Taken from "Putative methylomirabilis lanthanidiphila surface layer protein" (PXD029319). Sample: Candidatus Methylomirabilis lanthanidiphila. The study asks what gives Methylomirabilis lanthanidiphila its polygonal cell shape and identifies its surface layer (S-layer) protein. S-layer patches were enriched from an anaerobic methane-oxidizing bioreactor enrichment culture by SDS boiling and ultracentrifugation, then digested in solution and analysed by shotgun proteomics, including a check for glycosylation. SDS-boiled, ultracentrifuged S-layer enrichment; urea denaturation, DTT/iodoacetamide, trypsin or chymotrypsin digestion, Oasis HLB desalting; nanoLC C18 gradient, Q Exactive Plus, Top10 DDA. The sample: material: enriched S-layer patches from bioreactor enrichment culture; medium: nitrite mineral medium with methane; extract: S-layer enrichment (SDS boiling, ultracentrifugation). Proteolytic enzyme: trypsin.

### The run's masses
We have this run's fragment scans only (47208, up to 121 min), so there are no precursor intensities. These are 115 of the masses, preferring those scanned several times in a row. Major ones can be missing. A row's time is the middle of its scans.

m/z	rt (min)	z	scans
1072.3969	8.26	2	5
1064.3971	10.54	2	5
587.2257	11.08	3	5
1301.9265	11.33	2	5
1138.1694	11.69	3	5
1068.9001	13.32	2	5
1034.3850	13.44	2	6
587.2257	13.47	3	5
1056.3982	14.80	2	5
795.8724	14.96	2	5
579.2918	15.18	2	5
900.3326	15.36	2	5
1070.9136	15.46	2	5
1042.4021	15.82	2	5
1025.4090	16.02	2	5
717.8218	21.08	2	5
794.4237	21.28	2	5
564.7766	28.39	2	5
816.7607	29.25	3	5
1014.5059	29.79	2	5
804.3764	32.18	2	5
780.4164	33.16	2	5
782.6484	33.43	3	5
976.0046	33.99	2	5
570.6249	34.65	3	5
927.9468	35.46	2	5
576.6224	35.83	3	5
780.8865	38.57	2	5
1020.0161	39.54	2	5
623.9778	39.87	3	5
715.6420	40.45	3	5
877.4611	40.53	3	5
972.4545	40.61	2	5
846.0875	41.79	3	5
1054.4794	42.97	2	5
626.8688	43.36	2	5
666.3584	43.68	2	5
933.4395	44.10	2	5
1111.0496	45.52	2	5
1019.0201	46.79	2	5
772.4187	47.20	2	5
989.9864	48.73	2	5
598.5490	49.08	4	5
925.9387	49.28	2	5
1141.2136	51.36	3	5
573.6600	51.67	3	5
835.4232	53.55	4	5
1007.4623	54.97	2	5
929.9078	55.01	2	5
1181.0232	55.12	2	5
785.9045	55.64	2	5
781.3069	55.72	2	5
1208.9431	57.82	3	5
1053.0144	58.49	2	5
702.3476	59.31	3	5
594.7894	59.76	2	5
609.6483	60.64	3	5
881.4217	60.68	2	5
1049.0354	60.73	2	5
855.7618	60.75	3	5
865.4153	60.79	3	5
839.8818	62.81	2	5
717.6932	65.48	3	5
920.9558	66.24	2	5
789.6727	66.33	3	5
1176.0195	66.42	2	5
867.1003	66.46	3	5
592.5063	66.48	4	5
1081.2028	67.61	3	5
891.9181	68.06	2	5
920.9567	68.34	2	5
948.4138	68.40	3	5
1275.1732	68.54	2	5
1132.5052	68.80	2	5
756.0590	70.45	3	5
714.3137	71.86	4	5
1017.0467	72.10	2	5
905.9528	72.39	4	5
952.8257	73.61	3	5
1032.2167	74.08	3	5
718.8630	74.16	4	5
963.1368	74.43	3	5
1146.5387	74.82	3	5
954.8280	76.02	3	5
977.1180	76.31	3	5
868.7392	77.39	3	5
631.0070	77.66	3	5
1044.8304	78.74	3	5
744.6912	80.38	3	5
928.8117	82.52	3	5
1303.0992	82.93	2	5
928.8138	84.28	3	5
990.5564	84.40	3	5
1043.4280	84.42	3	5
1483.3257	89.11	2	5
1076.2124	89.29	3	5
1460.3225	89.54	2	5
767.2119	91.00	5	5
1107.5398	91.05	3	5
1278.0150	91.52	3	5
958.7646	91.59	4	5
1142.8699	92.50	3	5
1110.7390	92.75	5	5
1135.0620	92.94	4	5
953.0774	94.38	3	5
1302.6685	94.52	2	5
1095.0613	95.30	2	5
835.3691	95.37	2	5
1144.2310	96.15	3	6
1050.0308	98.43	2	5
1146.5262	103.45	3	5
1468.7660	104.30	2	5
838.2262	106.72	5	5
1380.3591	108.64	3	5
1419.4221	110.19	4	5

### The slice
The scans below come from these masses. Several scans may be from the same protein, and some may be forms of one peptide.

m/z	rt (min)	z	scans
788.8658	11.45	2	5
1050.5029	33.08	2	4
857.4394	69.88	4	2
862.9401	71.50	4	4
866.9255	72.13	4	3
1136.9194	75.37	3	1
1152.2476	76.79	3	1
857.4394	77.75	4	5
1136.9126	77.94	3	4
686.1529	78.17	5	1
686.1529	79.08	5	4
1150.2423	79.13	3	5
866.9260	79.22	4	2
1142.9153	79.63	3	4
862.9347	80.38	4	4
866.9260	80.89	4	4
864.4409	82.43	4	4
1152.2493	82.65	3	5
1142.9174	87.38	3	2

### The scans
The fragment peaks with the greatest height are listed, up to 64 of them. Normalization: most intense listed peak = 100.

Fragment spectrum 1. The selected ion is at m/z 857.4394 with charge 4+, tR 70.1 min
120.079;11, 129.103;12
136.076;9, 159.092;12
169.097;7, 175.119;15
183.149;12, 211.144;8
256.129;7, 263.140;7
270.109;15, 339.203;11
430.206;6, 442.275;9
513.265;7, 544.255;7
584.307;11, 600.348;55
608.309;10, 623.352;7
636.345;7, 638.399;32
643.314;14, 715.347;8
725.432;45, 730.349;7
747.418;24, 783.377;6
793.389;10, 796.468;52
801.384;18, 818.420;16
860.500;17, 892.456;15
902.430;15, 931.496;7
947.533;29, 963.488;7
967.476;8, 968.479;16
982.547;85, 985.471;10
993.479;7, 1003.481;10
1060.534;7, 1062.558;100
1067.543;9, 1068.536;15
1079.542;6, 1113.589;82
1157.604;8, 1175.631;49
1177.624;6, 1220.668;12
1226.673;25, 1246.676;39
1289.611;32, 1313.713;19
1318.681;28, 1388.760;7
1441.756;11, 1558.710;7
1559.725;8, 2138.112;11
Fragment annotation:
175.119 → y(1) +R
600.348 → y(6)
747.418 → y(7) +F
860.500 → y(8) +L
947.533 → y(9) +S
1062.558 → y(10) +D
1175.631 → y(11) +I
1246.676 → y(12) +A
2138.112 → y(21)
430.206 → b(4)
643.314 → b(7) +GGV
730.349 → b(8) +S
801.384 → b(9) +A
902.430 → b(10) +T
1003.481 → b(11) +T
1289.611 → b(14) +TAN
1558.710 → b(17) +PGD
783.377 → b(9)-H2O
985.471 → b(11)-H2O
169.097 → PA internal
183.149 → PL-CO internal
211.144 → PL internal
270.109 → PGD internal
339.203 → PLQ internal
623.352 → PLQANV internal
120.079 → immonium F
1559.725 → b(17) iso1
Proposed peptide: RSADGGVSATTTANPGDPLQANVAIDSLFPAASVR, almost certain

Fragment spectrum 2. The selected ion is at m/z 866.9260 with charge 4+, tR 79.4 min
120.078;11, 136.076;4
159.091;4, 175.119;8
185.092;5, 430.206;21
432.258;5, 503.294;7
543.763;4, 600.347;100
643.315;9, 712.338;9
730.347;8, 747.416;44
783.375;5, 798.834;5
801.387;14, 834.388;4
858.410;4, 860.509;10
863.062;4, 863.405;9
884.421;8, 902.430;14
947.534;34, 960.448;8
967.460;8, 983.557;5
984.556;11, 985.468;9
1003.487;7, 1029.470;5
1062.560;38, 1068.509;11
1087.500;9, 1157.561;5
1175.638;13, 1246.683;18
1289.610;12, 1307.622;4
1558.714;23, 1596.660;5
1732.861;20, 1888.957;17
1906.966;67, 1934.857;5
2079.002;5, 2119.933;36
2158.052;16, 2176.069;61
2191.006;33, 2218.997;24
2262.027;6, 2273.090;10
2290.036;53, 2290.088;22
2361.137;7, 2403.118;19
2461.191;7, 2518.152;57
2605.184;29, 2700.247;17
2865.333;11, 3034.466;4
Compared with scan 1, the neutral mass is about 37.95 Da heavier. Shared peaks include that scan's y(1), y(6), y(7), y(8), y(9), y(10), y(11) and y(12). Moved by the same mass: that scan's b(17) to 1596.660, y(21) to 2176.069.
Fragment annotation:
175.119 → y(1) +R
432.258 → y(4) +ASV
503.294 → y(5) +A
600.347 → y(6) +P
747.416 → y(7) +F
860.509 → y(8) +L
947.534 → y(9) +S
1062.560 → y(10) +D
1175.638 → y(11) +I
1246.683 → y(12) +A
2079.002 → y(20)
2176.069 → y(21) +P
2290.088 → y(22) +N
2361.137 → y(23) +A
430.206 → b(4)
643.315 → b(7) +GGV
730.347 → b(8) +S
801.387 → b(9) +A
902.430 → b(10) +T
1003.487 → b(11) +T
1289.610 → b(14) +TAN
1596.660 → b(17) +PGD[+37.9559]
798.834 → b(17)²⁺
1934.857 → b(20) +PLQ
2119.933 → b(22) +AN
2218.997 → b(23) +V
2290.036 → b(24) +A
2403.118 → b(25) +I
2518.152 → b(26) +D
2605.184 → b(27) +S
2865.333 → b(29) +LF
2158.052 → y(21)-H2O
2273.090 → y(22)-NH3
712.338 → b(8)-H2O
783.375 → b(9)-H2O
884.421 → b(10)-H2O
985.468 → b(11)-H2O
1087.500 → b(12)-NH3
543.763 → b(12)-H2O²⁺
1157.561 → b(13)-H2O
2700.247 → b(28)-H2O
2191.006 → a(23)
120.078 → immonium F
Proposed peptide: RSADGGVSATTTANPGDPLQANVAIDSLFPAASVR + a potassium ion in place of a proton (+37.956 Da) (site open), highly likely

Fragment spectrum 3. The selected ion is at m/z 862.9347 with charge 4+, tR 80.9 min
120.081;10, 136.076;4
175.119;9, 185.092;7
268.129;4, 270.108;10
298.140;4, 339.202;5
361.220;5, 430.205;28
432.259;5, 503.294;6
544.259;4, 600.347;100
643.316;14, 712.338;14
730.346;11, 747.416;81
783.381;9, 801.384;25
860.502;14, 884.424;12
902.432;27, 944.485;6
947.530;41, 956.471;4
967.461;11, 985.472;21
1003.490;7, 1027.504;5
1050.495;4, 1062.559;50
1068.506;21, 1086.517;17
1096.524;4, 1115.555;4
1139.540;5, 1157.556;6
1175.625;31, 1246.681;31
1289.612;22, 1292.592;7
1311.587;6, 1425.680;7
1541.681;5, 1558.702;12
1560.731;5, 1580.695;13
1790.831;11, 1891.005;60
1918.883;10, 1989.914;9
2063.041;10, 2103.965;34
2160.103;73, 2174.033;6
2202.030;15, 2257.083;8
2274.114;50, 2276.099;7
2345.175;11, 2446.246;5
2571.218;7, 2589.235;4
Compared with scan 1, the neutral mass is about 21.98 Da heavier. Shared peaks include that scan's b(14), y(1), y(6), y(7), y(8), y(9), y(10) and y(12). Moved by the same mass: scan 1's b(17) to 1580.695, y(21) to 2160.103.
Fragment annotation:
175.119 → y(1) +R
361.220 → y(3) +SV
432.259 → y(4) +A
503.294 → y(5) +A
600.347 → y(6) +P
747.416 → y(7) +F
860.502 → y(8) +L
947.530 → y(9) +S
1062.559 → y(10) +D
1246.681 → y(12) +AI
2063.041 → y(20)
2160.103 → y(21) +P
2345.175 → y(23) +AN
2446.246 → y(24) +T
430.205 → b(4)
643.316 → b(7) +GGV
730.346 → b(8) +S
801.384 → b(9) +A
902.432 → b(10) +T
1003.490 → b(11) +T
1289.612 → b(14) +TAN
1580.695 → b(17) +PGD[+21.9819]
1790.831 → b(19) +PL
1918.883 → b(20) +Q
1989.914 → b(21) +A
2103.965 → b(22) +N
2589.235 → b(27)
712.338 → b(8)-H2O
783.381 → b(9)-H2O
884.424 → b(10)-H2O
985.472 → b(11)-H2O
1086.517 → b(12)-H2O
544.259 → b(12)-NH3²⁺
1157.556 → b(13)-H2O
1425.680 → b(16)-H2O
2571.218 → b(27)-H2O
339.202 → PLQ internal
120.081 → immonium F
Proposed peptide: RSADGGVSATTTANPGDPLQANVAIDSLFPAASVR, carrying a sodium ion in place of a proton (+21.982 Da) at an undetermined site, highly likely

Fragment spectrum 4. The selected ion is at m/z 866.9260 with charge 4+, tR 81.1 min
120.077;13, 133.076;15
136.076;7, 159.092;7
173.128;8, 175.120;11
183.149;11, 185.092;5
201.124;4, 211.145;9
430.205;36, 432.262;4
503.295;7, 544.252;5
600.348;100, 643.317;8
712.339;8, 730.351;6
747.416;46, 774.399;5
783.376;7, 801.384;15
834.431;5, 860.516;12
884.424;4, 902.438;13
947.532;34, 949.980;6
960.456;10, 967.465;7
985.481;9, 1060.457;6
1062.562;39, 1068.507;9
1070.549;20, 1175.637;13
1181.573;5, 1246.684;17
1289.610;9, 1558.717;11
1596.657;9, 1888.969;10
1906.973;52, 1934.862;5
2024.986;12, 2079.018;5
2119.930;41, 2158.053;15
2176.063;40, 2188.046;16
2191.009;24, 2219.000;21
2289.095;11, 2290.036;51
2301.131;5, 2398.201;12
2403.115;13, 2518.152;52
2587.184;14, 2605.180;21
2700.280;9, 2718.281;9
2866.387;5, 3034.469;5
Against scan 1, the neutral mass is about 37.95 Da heavier. Recurring here: that scan's b(14), y(1), y(6), y(7), y(9), y(10), y(11) and y(12). Shifted by that mass: that scan's b(17) to 1596.657, y(21) to 2176.063.
Fragment annotation:
175.120 → y(1) +R
432.262 → y(4) +ASV
503.295 → y(5) +A
600.348 → y(6) +P
747.416 → y(7) +F
947.532 → y(9) +SL
1062.562 → y(10) +D
1175.637 → y(11) +I
1246.684 → y(12) +A
2079.018 → y(20)
2176.063 → y(21) +P
430.205 → b(4)
544.252 → b(6) +GG
643.317 → b(7) +V
730.351 → b(8) +S
801.384 → b(9) +A
902.438 → b(10) +T
1289.610 → b(14)
1596.657 → b(17) +PGD[+37.9469]
1934.862 → b(20) +PLQ
2119.930 → b(22) +AN
1060.457 → b(22)²⁺
2219.000 → b(23) +V
2290.036 → b(24) +A
2403.115 → b(25) +I
2518.152 → b(26) +D
2605.180 → b(27) +S
2718.281 → b(28) +L
2158.053 → y(21)-H2O
712.339 → b(8)-H2O
783.376 → b(9)-H2O
884.424 → b(10)-H2O
985.481 → b(11)-H2O
2587.184 → b(27)-H2O
2700.280 → b(28)-H2O
2191.009 → a(23)
173.128 → SL-CO internal
183.149 → PL-CO internal
201.124 → SL internal
211.145 → PL internal
Proposed peptide: RSADGGVSATTTANPGDPLQANVAIDSLFPAASVR + a calcium ion in place of two protons (+37.947 Da) (site open), highly likely

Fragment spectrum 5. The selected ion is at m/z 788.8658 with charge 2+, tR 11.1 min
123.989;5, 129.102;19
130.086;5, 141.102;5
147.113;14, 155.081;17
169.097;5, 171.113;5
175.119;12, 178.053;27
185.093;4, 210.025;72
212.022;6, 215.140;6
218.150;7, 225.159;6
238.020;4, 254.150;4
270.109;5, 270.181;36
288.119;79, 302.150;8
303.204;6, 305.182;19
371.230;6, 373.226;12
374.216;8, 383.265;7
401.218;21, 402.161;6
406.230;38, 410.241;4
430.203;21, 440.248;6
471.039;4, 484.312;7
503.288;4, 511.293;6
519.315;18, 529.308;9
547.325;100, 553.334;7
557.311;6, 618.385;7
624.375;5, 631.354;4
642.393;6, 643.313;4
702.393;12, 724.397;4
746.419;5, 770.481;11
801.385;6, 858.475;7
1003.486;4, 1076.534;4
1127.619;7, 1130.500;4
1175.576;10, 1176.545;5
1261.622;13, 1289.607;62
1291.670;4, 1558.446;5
Relative to scan 1, this peptide measures about 1850.01 Da lighter. The peaks in common include scan 1's b(4), b(7), b(9), b(11) and b(14).
Fragment annotation:
288.119 → y(3) +PGD
402.161 → y(4) +N
430.203 → b(4)
643.313 → b(7) +GGV
801.385 → b(9) +SA
1003.486 → b(11) +TT
1175.576 → b(13) +TA
1289.607 → b(14) +N
270.109 → y(3)-H2O
1130.500 → y(13)-NH3
Proposed peptide: RSADGGVSATTTANPGD, highly likely

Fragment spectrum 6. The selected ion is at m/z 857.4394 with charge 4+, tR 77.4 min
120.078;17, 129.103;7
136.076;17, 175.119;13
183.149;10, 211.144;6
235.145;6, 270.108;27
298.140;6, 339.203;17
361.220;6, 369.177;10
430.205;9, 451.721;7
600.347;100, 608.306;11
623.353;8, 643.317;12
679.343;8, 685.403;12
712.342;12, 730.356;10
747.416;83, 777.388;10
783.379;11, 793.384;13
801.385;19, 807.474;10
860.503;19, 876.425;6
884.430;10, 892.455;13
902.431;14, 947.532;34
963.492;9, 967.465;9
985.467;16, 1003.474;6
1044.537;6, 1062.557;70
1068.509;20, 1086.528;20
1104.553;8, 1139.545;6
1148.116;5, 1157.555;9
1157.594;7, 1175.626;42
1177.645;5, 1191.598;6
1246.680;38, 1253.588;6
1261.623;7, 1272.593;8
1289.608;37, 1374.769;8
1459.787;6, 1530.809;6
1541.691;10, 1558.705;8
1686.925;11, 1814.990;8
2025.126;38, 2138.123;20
The same precursor as scan 1, but 7 min later. Shared peaks include that scan's y(1), y(6), y(7), y(8), y(9), y(10), y(12) and y(21).
Fragment annotation:
175.119 → y(1) +R
361.220 → y(3) +SV
600.347 → y(6) +PAA
747.416 → y(7) +F
860.503 → y(8) +L
947.532 → y(9) +S
1062.557 → y(10) +D
1246.680 → y(12) +AI
1459.787 → y(14) +NV
2138.123 → y(21)
430.205 → b(4)
643.317 → b(7) +GGV
801.385 → b(9) +SA
902.431 → b(10) +T
451.721 → b(10)²⁺
1003.474 → b(11) +T
1289.608 → b(14) +TAN
1558.705 → b(17) +PGD
712.342 → b(8)-H2O
783.379 → b(9)-H2O
884.430 → b(10)-H2O
985.467 → b(11)-H2O
1086.528 → b(12)-H2O
1157.555 → b(13)-H2O
1272.593 → b(14)-NH3
1541.691 → b(17)-NH3
1261.623 → a(14)
183.149 → PL-CO internal
211.144 → PL internal
270.108 → PGD internal
339.203 → PLQ internal
608.306 → PGDPLQ internal
623.353 → PLQANV internal
Proposed peptide: RSADGGVSATTTANPGDPLQANVAIDSLFPAASVR, almost certain

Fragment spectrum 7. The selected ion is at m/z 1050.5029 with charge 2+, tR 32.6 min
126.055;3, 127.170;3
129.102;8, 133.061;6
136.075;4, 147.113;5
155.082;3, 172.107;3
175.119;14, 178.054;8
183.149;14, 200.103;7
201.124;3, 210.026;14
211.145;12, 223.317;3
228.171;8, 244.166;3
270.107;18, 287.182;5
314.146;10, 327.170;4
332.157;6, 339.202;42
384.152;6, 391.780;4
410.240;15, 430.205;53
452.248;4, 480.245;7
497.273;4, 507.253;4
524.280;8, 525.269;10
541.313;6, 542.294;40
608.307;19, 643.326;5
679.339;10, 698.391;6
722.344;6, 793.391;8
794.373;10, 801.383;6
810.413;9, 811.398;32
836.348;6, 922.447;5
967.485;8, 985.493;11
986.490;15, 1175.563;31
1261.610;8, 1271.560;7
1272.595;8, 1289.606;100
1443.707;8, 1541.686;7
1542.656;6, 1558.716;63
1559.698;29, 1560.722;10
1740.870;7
Relative to scan 5, this peptide measures about 523.27 Da heavier. Recurring here: that scan's b(4), b(7), b(9), b(13) and b(14). Moved by the same mass: that scan's y(3) to 811.398 (y(8) here).
Fragment annotation:
133.061 → y(1) +N
332.157 → y(3) +QA
542.294 → y(5) +PL
811.398 → y(8) +PGD
430.205 → b(4)
643.326 → b(7) +GGV
801.383 → b(9) +SA
1175.563 → b(13)
1289.606 → b(14) +N
1443.707 → b(16) +PG
722.344 → b(16)²⁺
1558.716 → b(17) +D
314.146 → y(3)-H2O
525.269 → y(5)-NH3
793.391 → y(8)-H2O
794.373 → y(8)-NH3
1272.595 → b(14)-NH3
1541.686 → b(17)-NH3
287.182 → a(3)
1261.610 → a(14)
155.082 → PG internal
172.107 → QA-CO internal
183.149 → PL-CO internal
200.103 → QA internal
211.145 → PL internal
270.107 → PGD internal
339.202 → PLQ internal
384.152 → NPGD internal
410.240 → PLQA internal
480.245 → PGDPL internal
608.307 → PGDPLQ internal
Proposed peptide: RSADGGVSATTTANPGDPLQAN, highly likely

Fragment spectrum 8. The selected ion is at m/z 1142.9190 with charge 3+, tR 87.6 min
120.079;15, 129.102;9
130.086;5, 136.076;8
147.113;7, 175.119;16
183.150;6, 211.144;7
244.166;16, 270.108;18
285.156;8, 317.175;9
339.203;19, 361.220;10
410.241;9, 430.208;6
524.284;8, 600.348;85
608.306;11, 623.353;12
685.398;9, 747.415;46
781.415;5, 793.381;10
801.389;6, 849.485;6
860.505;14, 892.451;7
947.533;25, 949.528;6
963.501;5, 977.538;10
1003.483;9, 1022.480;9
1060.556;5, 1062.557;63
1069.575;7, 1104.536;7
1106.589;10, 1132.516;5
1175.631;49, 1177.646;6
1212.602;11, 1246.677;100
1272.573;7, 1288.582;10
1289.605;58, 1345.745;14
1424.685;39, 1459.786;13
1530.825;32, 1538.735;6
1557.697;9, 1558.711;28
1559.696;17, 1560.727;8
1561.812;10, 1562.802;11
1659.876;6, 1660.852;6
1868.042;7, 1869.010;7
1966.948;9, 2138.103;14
The same neutral mass as scan 1, in a different charge state, but 18 min later. Recurring here: scan 1's y(6), y(7), y(8), y(9), y(10), y(11), y(12) and y(21).
Fragment annotation:
175.119 → y(1) +R
361.220 → y(3) +SV
600.348 → y(6) +PAA
747.415 → y(7) +F
860.505 → y(8) +L
947.533 → y(9) +S
1062.557 → y(10) +D
1175.631 → y(11) +I
1246.677 → y(12) +A
1345.745 → y(13) +V
1459.786 → y(14) +N
1530.825 → y(15) +A
1869.010 → y(18) +PLQ
2138.103 → y(21) +PGD
1069.575 → y(21)²⁺
430.208 → b(4)
801.389 → b(9)
1003.483 → b(11) +TT
1104.536 → b(12) +T
1289.605 → b(14) +AN
1558.711 → b(17) +PGD
1060.556 → y(21)-H2O²⁺
1272.573 → b(14)-NH3
183.150 → PL-CO internal
211.144 → PL internal
270.108 → PGD internal
285.156 → ANV internal
339.203 → PLQ internal
410.241 → PLQA internal
524.284 → PLQAN internal
608.306 → PGDPLQ internal
623.353 → PLQANV internal
120.079 → immonium F
Proposed peptide: RSADGGVSATTTANPGDPLQANVAIDSLFPAASVR, almost certain

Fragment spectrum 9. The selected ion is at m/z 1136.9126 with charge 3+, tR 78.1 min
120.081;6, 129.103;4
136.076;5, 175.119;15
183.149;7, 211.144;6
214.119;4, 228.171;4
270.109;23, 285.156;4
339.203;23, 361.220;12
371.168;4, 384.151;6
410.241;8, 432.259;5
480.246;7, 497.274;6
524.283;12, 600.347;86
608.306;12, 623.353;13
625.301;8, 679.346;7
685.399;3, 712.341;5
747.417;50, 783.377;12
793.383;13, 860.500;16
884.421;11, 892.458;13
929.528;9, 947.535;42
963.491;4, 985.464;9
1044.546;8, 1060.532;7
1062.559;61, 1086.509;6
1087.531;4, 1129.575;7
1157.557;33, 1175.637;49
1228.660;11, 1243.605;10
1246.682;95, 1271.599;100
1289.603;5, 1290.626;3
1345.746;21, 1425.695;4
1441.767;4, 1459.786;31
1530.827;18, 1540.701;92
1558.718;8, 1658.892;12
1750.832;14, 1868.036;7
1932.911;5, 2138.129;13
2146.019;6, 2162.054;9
Fragment annotation:
175.119 → y(1) +R
361.220 → y(3) +SV
432.259 → y(4) +A
600.347 → y(6) +PA
747.417 → y(7) +F
860.500 → y(8) +L
947.535 → y(9) +S
1062.559 → y(10) +D
1175.637 → y(11) +I
1246.682 → y(12) +A
1345.746 → y(13) +V
1459.786 → y(14) +N
1530.827 → y(15) +A
1658.892 → y(16) +Q
2138.129 → y(21)
625.301 → b(7)
712.341 → b(8) +S
783.377 → b(9) +A
884.421 → b(10) +T
985.464 → b(11) +T
1086.509 → b(12) +T
1157.557 → b(13) +A
1271.599 → b(14) +N
1540.701 → b(17) +PGD
1750.832 → b(19) +PL
929.528 → y(9)-H2O
1044.546 → y(10)-H2O
1228.660 → y(12)-H2O
1441.767 → y(14)-H2O
1932.911 → b(21)-NH3
2146.019 → b(23)-NH3
1243.605 → a(14)
183.149 → PL-CO internal
211.144 → PL internal
214.119 → NV internal
270.109 → PGD internal
285.156 → ANV internal
339.203 → PLQ internal
384.151 → NPGD internal
410.241 → PLQA internal
480.246 → PGDPL internal
524.283 → PLQAN internal
608.306 → PGDPLQ internal
623.353 → PLQANV internal
120.081 → immonium F
Proposed peptide: RS[-18.0106]ADGGVSATTTANPGDPLQANVAIDSLFPAASVR, about even; alternatively RSAD[-18.0106]GGVSATTTANPGDPLQANVAIDSLFPAASVR, about even; alternatively RSADGGVS[-18.0106]ATTTANPGDPLQANVAIDSLFPAASVR, less likely

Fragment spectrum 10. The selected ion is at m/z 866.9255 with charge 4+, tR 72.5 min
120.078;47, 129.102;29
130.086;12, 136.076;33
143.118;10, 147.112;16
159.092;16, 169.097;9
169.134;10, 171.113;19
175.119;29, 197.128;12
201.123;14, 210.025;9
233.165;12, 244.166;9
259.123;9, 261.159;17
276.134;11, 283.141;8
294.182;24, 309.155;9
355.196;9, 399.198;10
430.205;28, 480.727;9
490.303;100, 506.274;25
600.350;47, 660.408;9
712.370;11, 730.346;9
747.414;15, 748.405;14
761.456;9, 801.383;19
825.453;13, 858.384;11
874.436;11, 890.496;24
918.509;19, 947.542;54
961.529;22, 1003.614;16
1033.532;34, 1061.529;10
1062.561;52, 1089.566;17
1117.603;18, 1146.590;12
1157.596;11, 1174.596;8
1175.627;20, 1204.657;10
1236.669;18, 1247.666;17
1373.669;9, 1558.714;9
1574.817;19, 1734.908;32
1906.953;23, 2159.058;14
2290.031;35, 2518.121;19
Fragment annotation: none made
Proposed peptide: no reliable match

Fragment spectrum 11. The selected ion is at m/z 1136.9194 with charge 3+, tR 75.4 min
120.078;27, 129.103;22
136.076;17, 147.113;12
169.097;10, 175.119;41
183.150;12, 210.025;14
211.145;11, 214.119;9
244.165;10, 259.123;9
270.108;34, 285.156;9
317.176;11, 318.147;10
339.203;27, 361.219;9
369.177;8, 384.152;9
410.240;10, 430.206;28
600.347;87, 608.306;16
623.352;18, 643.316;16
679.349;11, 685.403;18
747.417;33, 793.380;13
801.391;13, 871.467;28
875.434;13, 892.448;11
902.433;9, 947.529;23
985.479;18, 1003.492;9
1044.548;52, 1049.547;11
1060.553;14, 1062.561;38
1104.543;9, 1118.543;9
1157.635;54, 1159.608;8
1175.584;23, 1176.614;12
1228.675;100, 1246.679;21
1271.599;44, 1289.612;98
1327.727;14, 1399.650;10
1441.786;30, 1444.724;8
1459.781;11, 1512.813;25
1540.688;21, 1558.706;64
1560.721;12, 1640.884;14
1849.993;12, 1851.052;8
Fragment annotation: none made
Proposed peptide: not identified

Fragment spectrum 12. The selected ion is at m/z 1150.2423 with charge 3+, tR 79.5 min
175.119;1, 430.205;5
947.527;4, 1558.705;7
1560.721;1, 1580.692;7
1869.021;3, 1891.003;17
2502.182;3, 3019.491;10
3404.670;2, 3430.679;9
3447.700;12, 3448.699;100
Fragment annotation:
175.119 → y(1) +R
947.527 → y(9)
1869.021 → y(18)
3019.491 → y(31)
430.205 → b(4)
1580.692 → b(17)
2502.182 → b(26)
3448.699 → p
Proposed peptide: RSADGGVSATTTANPGDPLQANVAIDSLFPAASVR with a sodium ion in place of a proton (+21.982 Da) (unlocalised), about even

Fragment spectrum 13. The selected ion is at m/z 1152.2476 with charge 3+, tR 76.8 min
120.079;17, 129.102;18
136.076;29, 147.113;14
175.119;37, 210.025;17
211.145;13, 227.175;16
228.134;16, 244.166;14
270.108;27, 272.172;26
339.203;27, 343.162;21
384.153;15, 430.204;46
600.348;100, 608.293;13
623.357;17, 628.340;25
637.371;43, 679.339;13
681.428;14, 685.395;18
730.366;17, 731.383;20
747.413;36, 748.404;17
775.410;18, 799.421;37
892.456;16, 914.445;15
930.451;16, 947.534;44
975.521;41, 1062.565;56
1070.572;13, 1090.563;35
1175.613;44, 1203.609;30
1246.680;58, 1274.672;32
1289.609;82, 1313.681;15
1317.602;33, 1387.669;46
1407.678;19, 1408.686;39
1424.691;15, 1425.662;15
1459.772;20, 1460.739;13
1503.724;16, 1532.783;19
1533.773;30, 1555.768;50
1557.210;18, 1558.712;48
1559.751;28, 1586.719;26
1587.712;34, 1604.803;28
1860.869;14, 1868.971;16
Fragment annotation: none made
Proposed peptide: no peptide assigned

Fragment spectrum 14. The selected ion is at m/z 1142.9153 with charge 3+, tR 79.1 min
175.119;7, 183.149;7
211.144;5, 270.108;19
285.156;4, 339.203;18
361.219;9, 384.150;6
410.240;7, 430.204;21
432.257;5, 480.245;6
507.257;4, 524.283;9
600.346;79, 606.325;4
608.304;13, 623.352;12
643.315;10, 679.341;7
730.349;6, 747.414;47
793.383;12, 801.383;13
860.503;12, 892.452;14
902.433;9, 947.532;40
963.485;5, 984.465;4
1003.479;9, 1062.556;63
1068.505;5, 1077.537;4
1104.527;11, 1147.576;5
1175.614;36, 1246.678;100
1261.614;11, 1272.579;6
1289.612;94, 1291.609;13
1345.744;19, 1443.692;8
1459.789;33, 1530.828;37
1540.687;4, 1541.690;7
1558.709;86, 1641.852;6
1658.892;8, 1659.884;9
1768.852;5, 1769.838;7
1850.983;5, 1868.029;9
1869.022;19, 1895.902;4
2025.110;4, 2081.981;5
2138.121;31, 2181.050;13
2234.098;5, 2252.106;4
Same neutral mass as scan 1, at another charge, but 9 min later. Shared peaks include scan 1's y(1), y(6), y(7), y(8), y(9), y(10), y(12) and y(21).
Fragment annotation:
175.119 → y(1) +R
361.219 → y(3) +SV
432.257 → y(4) +A
600.346 → y(6) +PA
747.414 → y(7) +F
860.503 → y(8) +L
947.532 → y(9) +S
1062.556 → y(10) +D
1246.678 → y(12) +AI
1345.744 → y(13) +V
1459.789 → y(14) +N
1530.828 → y(15) +A
1658.892 → y(16) +Q
1869.022 → y(18) +PL
2138.121 → y(21) +PGD
430.204 → b(4)
643.315 → b(7) +GGV
730.349 → b(8) +S
801.383 → b(9) +A
902.433 → b(10) +T
1003.479 → b(11) +T
1104.527 → b(12) +T
1289.612 → b(14) +AN
1443.692 → b(16) +PG
1558.709 → b(17) +D
1768.852 → b(19) +PL
984.465 → b(21)²⁺ +QA
2081.981 → b(22) +N
2181.050 → b(23) +V
2252.106 → b(24) +A
1641.852 → y(16)-NH3
1272.579 → b(14)-NH3
1540.687 → b(17)-H2O
1541.690 → b(17)-NH3
2234.098 → b(24)-H2O
1261.614 → a(14)
183.149 → PL-CO internal
211.144 → PL internal
270.108 → PGD internal
285.156 → ANV internal
339.203 → PLQ internal
384.150 → NPGD internal
410.240 → PLQA internal
480.245 → PGDPL internal
524.283 → PLQAN internal
608.304 → PGDPLQ internal
623.352 → PLQANV internal
1659.884 → y(16) iso1
Proposed peptide: RSADGGVSATTTANPGDPLQANVAIDSLFPAASVR, almost certain

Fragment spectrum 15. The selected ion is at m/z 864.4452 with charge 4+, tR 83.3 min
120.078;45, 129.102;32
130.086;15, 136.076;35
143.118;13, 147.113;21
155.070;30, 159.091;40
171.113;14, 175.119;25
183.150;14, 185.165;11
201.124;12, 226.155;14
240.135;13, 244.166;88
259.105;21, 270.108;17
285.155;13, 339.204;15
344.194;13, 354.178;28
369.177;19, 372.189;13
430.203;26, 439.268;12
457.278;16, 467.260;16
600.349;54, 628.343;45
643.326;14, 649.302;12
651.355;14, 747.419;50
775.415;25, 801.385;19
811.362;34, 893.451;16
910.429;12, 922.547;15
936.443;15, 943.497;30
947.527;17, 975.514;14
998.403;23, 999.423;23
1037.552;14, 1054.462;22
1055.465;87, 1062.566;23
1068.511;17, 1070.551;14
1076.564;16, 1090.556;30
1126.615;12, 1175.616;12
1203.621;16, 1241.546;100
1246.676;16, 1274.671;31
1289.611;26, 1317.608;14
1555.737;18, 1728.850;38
Fragment annotation: none made
Proposed peptide: no reliable match

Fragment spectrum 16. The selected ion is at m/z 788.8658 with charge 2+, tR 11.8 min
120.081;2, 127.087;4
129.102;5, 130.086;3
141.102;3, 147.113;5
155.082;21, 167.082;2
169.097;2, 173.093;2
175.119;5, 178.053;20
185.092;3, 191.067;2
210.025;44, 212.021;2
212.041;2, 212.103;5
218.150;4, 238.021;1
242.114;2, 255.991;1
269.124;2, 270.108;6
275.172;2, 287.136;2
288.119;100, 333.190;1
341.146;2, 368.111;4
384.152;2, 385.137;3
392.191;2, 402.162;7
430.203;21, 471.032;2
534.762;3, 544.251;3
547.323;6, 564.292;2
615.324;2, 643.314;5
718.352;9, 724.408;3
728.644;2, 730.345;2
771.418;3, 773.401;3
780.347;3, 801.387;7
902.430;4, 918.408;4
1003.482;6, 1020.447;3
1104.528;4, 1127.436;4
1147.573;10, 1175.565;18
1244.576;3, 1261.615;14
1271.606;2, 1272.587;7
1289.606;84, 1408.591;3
Same precursor as scan 5. The peaks in common include that scan's b(4), b(7), b(9), b(11), b(13), b(14), y(3) and y(4).
Fragment annotation:
191.067 → y(2) +GD
288.119 → y(3) +P
402.162 → y(4) +N
430.203 → b(4)
544.251 → b(6) +GG
643.314 → b(7) +V
730.345 → b(8) +S
801.387 → b(9) +A
902.430 → b(10) +T
1003.482 → b(11) +T
1104.528 → b(12) +T
1175.565 → b(13) +A
1289.606 → b(14) +N
270.108 → y(3)-H2O
384.152 → y(4)-H2O
385.137 → y(4)-NH3
392.191 → b(9)-H2O²⁺
1271.606 → b(14)-H2O
1272.587 → b(14)-NH3
615.324 → a(7)
1147.573 → a(13)
1261.615 → a(14)
780.347 → p-NH3²⁺
127.087 → PG-CO internal
155.082 → PG internal
173.093 → AT internal
212.103 → NP internal
269.124 → NPG internal
287.136 → TAN internal
Proposed peptide: RSADGGVSATTTANPGD, almost certain

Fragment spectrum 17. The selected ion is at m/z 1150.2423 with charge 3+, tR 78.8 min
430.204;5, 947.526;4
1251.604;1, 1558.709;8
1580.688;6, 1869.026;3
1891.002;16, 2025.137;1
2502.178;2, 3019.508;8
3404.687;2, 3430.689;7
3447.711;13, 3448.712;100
Fragment annotation:
947.526 → y(9)
1869.026 → y(18)
3019.508 → y(31)
430.204 → b(4)
1580.688 → b(17)
2502.178 → b(26)
1251.604 → b(26)²⁺
3448.712 → p
Proposed peptide: RSADGGVSATTTANPGDPLQANVAIDSLFPAASVR + a sodium ion in place of a proton (+21.982 Da) (site open), about even

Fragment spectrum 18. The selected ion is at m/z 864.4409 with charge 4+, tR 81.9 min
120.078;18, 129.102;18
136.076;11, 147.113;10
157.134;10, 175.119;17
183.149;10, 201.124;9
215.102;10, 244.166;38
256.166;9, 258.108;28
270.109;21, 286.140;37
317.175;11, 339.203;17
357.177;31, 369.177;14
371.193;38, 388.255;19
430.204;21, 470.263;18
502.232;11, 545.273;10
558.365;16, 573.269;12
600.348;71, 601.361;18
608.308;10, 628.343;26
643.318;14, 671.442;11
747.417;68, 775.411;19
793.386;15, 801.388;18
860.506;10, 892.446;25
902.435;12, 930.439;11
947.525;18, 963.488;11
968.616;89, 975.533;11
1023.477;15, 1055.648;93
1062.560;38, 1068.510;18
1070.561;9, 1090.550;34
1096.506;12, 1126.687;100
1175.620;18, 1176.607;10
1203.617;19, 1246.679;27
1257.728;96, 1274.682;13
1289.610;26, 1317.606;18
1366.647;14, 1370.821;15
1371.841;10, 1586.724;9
Fragment annotation: none made
Proposed peptide: no reliable match

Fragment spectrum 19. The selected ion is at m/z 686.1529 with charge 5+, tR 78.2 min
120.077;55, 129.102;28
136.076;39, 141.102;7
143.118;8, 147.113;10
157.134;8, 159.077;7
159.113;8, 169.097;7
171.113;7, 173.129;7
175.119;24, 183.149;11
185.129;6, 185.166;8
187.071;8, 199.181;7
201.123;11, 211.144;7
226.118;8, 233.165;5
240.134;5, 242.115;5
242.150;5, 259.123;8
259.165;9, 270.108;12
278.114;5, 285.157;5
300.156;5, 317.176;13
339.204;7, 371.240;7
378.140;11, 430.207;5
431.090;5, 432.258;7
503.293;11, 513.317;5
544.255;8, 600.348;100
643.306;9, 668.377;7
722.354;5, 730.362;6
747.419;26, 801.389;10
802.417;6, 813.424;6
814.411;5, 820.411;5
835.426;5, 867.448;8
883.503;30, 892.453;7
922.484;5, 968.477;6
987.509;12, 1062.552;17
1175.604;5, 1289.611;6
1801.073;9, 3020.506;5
Same neutral mass as scan 1, at another charge, but 8 min later. Recurring here: that scan's b(4), b(8), b(9), b(14), y(1), y(6), y(7) and y(10).
Fragment annotation:
175.119 → y(1) +R
432.258 → y(4) +ASV
503.293 → y(5) +A
600.348 → y(6) +P
747.419 → y(7) +F
1062.552 → y(10) +DSL
430.207 → b(4)
544.255 → b(6) +GG
730.362 → b(8) +VS
801.389 → b(9) +A
1289.611 → b(14)
722.354 → b(16)²⁺ +PG
240.134 → PAA internal
270.108 → PGD internal
285.157 → ANV internal
300.156 → AID internal
339.204 → PLQ internal
Proposed peptide: RSADGGVSATTTANPGDPLQANVAIDSLFPAASVR, highly likely

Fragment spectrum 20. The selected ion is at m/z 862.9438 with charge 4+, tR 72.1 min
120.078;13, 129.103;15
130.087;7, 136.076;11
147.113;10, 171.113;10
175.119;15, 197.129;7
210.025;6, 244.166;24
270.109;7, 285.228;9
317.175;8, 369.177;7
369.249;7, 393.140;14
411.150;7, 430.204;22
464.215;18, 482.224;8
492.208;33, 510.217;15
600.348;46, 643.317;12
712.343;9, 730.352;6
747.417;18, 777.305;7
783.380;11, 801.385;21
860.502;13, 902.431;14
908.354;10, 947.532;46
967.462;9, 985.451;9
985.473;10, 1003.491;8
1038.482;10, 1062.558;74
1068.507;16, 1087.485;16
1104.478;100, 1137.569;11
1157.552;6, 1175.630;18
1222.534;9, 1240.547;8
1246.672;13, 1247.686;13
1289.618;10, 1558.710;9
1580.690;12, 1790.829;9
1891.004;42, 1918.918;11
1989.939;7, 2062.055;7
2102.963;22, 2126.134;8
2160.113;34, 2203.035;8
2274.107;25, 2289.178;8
The same precursor as scan 3, but 9 min earlier. Shared peaks include scan 3's y(1), y(6), y(7), y(8), y(9), y(10), y(12) and y(21).
Fragment annotation:
175.119 → y(1) +R
600.348 → y(6)
747.417 → y(7) +F
860.502 → y(8) +L
947.532 → y(9) +S
1062.558 → y(10) +D
1175.630 → y(11) +I
1246.672 → y(12) +A
2160.113 → y(21)
1137.569 → y(22)²⁺ +N
430.204 → b(4)
643.317 → b(7) +GGV
730.352 → b(8) +S
801.385 → b(9) +A
902.431 → b(10) +T
1003.491 → b(11) +T
1289.618 → b(14) +TAN
1580.690 → b(17) +PGD[+21.9819]
1790.829 → b(19) +PL
1989.939 → b(21) +QA
2203.035 → b(23) +NV
712.343 → b(8)-H2O
783.380 → b(9)-H2O
985.473 → b(11)-H2O
1157.552 → b(13)-H2O
171.113 → VA internal
120.078 → immonium F
1247.686 → y(12) iso1
Proposed peptide: RSADGGVSATTTANPGDPLQANVAIDSLFPAASVR and a sodium ion in place of a proton (+21.982 Da), position not fixed by the fragments, highly likely

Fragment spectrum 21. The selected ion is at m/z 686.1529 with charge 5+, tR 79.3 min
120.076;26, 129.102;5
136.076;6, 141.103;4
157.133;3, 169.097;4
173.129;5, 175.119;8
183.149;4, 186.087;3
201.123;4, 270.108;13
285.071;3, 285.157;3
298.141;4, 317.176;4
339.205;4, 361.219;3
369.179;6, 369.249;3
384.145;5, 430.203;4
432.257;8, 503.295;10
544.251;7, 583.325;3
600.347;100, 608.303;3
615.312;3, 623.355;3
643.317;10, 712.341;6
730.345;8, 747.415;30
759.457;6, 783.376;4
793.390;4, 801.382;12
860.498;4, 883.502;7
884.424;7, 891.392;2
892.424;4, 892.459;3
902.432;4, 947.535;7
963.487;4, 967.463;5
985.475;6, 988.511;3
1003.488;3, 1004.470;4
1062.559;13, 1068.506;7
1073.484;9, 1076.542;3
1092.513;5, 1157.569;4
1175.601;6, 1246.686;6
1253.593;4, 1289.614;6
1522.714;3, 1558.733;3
The same precursor as scan 19. Recurring here: that scan's b(9), b(14), y(1), y(4), y(5), y(6), y(7) and y(10).
Fragment annotation:
175.119 → y(1) +R
361.219 → y(3) +SV
432.257 → y(4) +A
503.295 → y(5) +A
600.347 → y(6) +P
747.415 → y(7) +F
860.498 → y(8) +L
947.535 → y(9) +S
1062.559 → y(10) +D
1246.686 → y(12) +AI
430.203 → b(4)
544.251 → b(6) +GG
643.317 → b(7) +V
730.345 → b(8) +S
801.382 → b(9) +A
902.432 → b(10) +T
1003.488 → b(11) +T
1289.614 → b(14) +TAN
1558.733 → b(17) +PGD
583.325 → y(6)-NH3
712.341 → b(8)-H2O
783.376 → b(9)-H2O
884.424 → b(10)-H2O
985.475 → b(11)-H2O
1157.569 → b(13)-H2O
141.103 → PA-CO internal
169.097 → PA internal
173.129 → SL-CO internal
186.087 → AN internal
201.123 → SL internal
270.108 → PGD internal
285.157 → ANV internal
339.205 → PLQ internal
608.303 → PGDPLQ internal
623.355 → PLQANV internal
Proposed peptide: RSADGGVSATTTANPGDPLQANVAIDSLFPAASVR, almost certain

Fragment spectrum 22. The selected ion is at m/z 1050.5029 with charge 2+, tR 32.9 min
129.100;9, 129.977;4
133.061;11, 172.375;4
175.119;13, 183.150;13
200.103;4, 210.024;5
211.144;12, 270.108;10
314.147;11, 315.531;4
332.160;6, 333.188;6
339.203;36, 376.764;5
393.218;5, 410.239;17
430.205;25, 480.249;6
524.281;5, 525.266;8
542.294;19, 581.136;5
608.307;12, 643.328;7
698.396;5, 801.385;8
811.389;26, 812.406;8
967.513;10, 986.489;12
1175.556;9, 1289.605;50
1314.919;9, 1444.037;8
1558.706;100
Same precursor as scan 7 and at about the same time. Recurring here: scan 7's b(9), b(13), b(14), b(17), y(1), y(3), y(5) and y(8).
Fragment annotation:
133.061 → y(1) +N
332.160 → y(3) +QA
542.294 → y(5) +PL
811.389 → y(8) +PGD
430.205 → b(4)
643.328 → b(7) +GGV
801.385 → b(9) +SA
1175.556 → b(13)
1289.605 → b(14) +N
1558.706 → b(17) +PGD
314.147 → y(3)-H2O
525.266 → y(5)-NH3
183.150 → PL-CO internal
200.103 → QA internal
211.144 → PL internal
270.108 → PGD internal
339.203 → PLQ internal
410.239 → PLQA internal
480.249 → PGDPL internal
608.307 → PGDPLQ internal
Proposed peptide: RSADGGVSATTTANPGDPLQAN, highly likely

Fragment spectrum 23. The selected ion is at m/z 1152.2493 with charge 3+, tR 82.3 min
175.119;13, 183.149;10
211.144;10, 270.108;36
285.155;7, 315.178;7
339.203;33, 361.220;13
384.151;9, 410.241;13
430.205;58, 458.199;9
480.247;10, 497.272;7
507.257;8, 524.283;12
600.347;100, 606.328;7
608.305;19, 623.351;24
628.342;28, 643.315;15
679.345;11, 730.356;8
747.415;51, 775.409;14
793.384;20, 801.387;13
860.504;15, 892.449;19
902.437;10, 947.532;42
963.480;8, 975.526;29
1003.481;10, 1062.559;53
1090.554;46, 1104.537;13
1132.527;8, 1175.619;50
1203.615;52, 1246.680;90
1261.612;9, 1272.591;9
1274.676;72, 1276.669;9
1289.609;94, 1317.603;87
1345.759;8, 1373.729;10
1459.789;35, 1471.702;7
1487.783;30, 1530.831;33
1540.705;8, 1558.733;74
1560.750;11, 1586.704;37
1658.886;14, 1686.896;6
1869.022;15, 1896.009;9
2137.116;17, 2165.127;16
Against scan 8, this peptide measures about 27.99 Da heavier. Shared peaks include that scan's y(8), y(9), y(10), y(12), y(13), y(14), y(15) and y(18). Shifted by that mass: that scan's b(12) to 1132.527, b(14) to 1317.603, b(17) to 1586.704.
Fragment annotation:
175.119 → y(1) +R
361.220 → y(3) +SV
600.347 → y(6) +PAA
747.415 → y(7) +F
860.504 → y(8) +L
947.532 → y(9) +S
1062.559 → y(10) +D
1246.680 → y(12) +AI
1345.759 → y(13) +V
1459.789 → y(14) +N
1530.831 → y(15) +A
1658.886 → y(16) +Q
1869.022 → y(18) +PL
315.178 → b(3) +RSA
430.205 → b(4) +D
643.315 → b(7) +GGV
730.356 → b(8) +S
801.387 → b(9) +A
902.437 → b(10) +T
1003.481 → b(11) +T
1132.527 → b(12) +T[+27.9949]
1317.603 → b(14) +AN
1586.704 → b(17) +PGD
1289.609 → b(27)-NH3²⁺
183.149 → PL-CO internal
211.144 → PL internal
270.108 → PGD internal
285.155 → ANV internal
339.203 → PLQ internal
384.151 → NPGD internal
410.241 → PLQA internal
480.247 → PGDPL internal
524.283 → PLQAN internal
608.305 → PGDPLQ internal
623.351 → PLQANV internal
Proposed peptide: RSADGGVSATTT[+27.9949]ANPGDPLQANVAIDSLFPAASVR, about even; alternatively RSADGGVSATT[+27.9949]TANPGDPLQANVAIDSLFPAASVR, less likely

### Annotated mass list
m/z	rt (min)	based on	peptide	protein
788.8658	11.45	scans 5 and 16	RSADGGVSATTTANPGD	IPTL-CTERM protein sorting domain-containing protein (A0A564ZIL9)
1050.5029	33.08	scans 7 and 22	RSADGGVSATTTANPGDPLQAN	IPTL-CTERM protein sorting domain-containing protein (A0A564ZIL9)
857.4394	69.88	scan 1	RSADGGVSATTTANPGDPLQANVAIDSLFPAASVR	IPTL-CTERM protein sorting domain-containing protein (A0A564ZIL9)
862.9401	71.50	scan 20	RSADGGVSATTTANPGDPLQANVAIDSLFPAASVR with a sodium ion in place of a proton (+21.982 Da) (unlocalised)	IPTL-CTERM protein sorting domain-containing protein (A0A564ZIL9)
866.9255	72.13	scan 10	unlabelled	-
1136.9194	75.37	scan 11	unlabelled	-
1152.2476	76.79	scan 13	unlabelled	-
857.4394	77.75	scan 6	RSADGGVSATTTANPGDPLQANVAIDSLFPAASVR	IPTL-CTERM protein sorting domain-containing protein (A0A564ZIL9)
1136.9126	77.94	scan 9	RS[-18.0106]ADGGVSATTTANPGDPLQANVAIDSLFPAASVR (site uncertain)	IPTL-CTERM protein sorting domain-containing protein (A0A564ZIL9)
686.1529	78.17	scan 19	RSADGGVSATTTANPGDPLQANVAIDSLFPAASVR	IPTL-CTERM protein sorting domain-containing protein (A0A564ZIL9)
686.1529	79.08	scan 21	RSADGGVSATTTANPGDPLQANVAIDSLFPAASVR	IPTL-CTERM protein sorting domain-containing protein (A0A564ZIL9)
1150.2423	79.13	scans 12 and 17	RSADGGVSATTTANPGDPLQANVAIDSLFPAASVR + a sodium ion in place of a proton (+21.982 Da) (site open) (only a guess)	IPTL-CTERM protein sorting domain-containing protein (A0A564ZIL9), if the peptide is right
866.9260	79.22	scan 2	RSADGGVSATTTANPGDPLQANVAIDSLFPAASVR with a potassium ion in place of a proton (+37.956 Da); the site is not settled	IPTL-CTERM protein sorting domain-containing protein (A0A564ZIL9)
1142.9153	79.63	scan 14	RSADGGVSATTTANPGDPLQANVAIDSLFPAASVR	IPTL-CTERM protein sorting domain-containing protein (A0A564ZIL9)
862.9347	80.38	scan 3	RSADGGVSATTTANPGDPLQANVAIDSLFPAASVR and a sodium ion in place of a proton (+21.982 Da), position not fixed by the fragments	IPTL-CTERM protein sorting domain-containing protein (A0A564ZIL9)
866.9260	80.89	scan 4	RSADGGVSATTTANPGDPLQANVAIDSLFPAASVR and a calcium ion in place of two protons (+37.947 Da), position not fixed by the fragments	IPTL-CTERM protein sorting domain-containing protein (A0A564ZIL9)
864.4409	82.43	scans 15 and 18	unlabelled	-
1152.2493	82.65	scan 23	RSADGGVSATTT[+27.9949]ANPGDPLQANVAIDSLFPAASVR (uncertain)	IPTL-CTERM protein sorting domain-containing protein (A0A564ZIL9), if the peptide is right
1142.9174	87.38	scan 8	RSADGGVSATTTANPGDPLQANVAIDSLFPAASVR	IPTL-CTERM protein sorting domain-containing protein (A0A564ZIL9)

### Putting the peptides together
- Scans 1, 2, 3, 4, 5, 6, 7, 8, 9, 14, 16, 19, 20, 21 and 22: 3 peptides of IPTL-CTERM protein sorting domain-containing protein (MELA_00855, A0A564ZIL9). These scans cover residues 73-107 of its 316 residues. Scans 12, 17 and 23 may belong here too.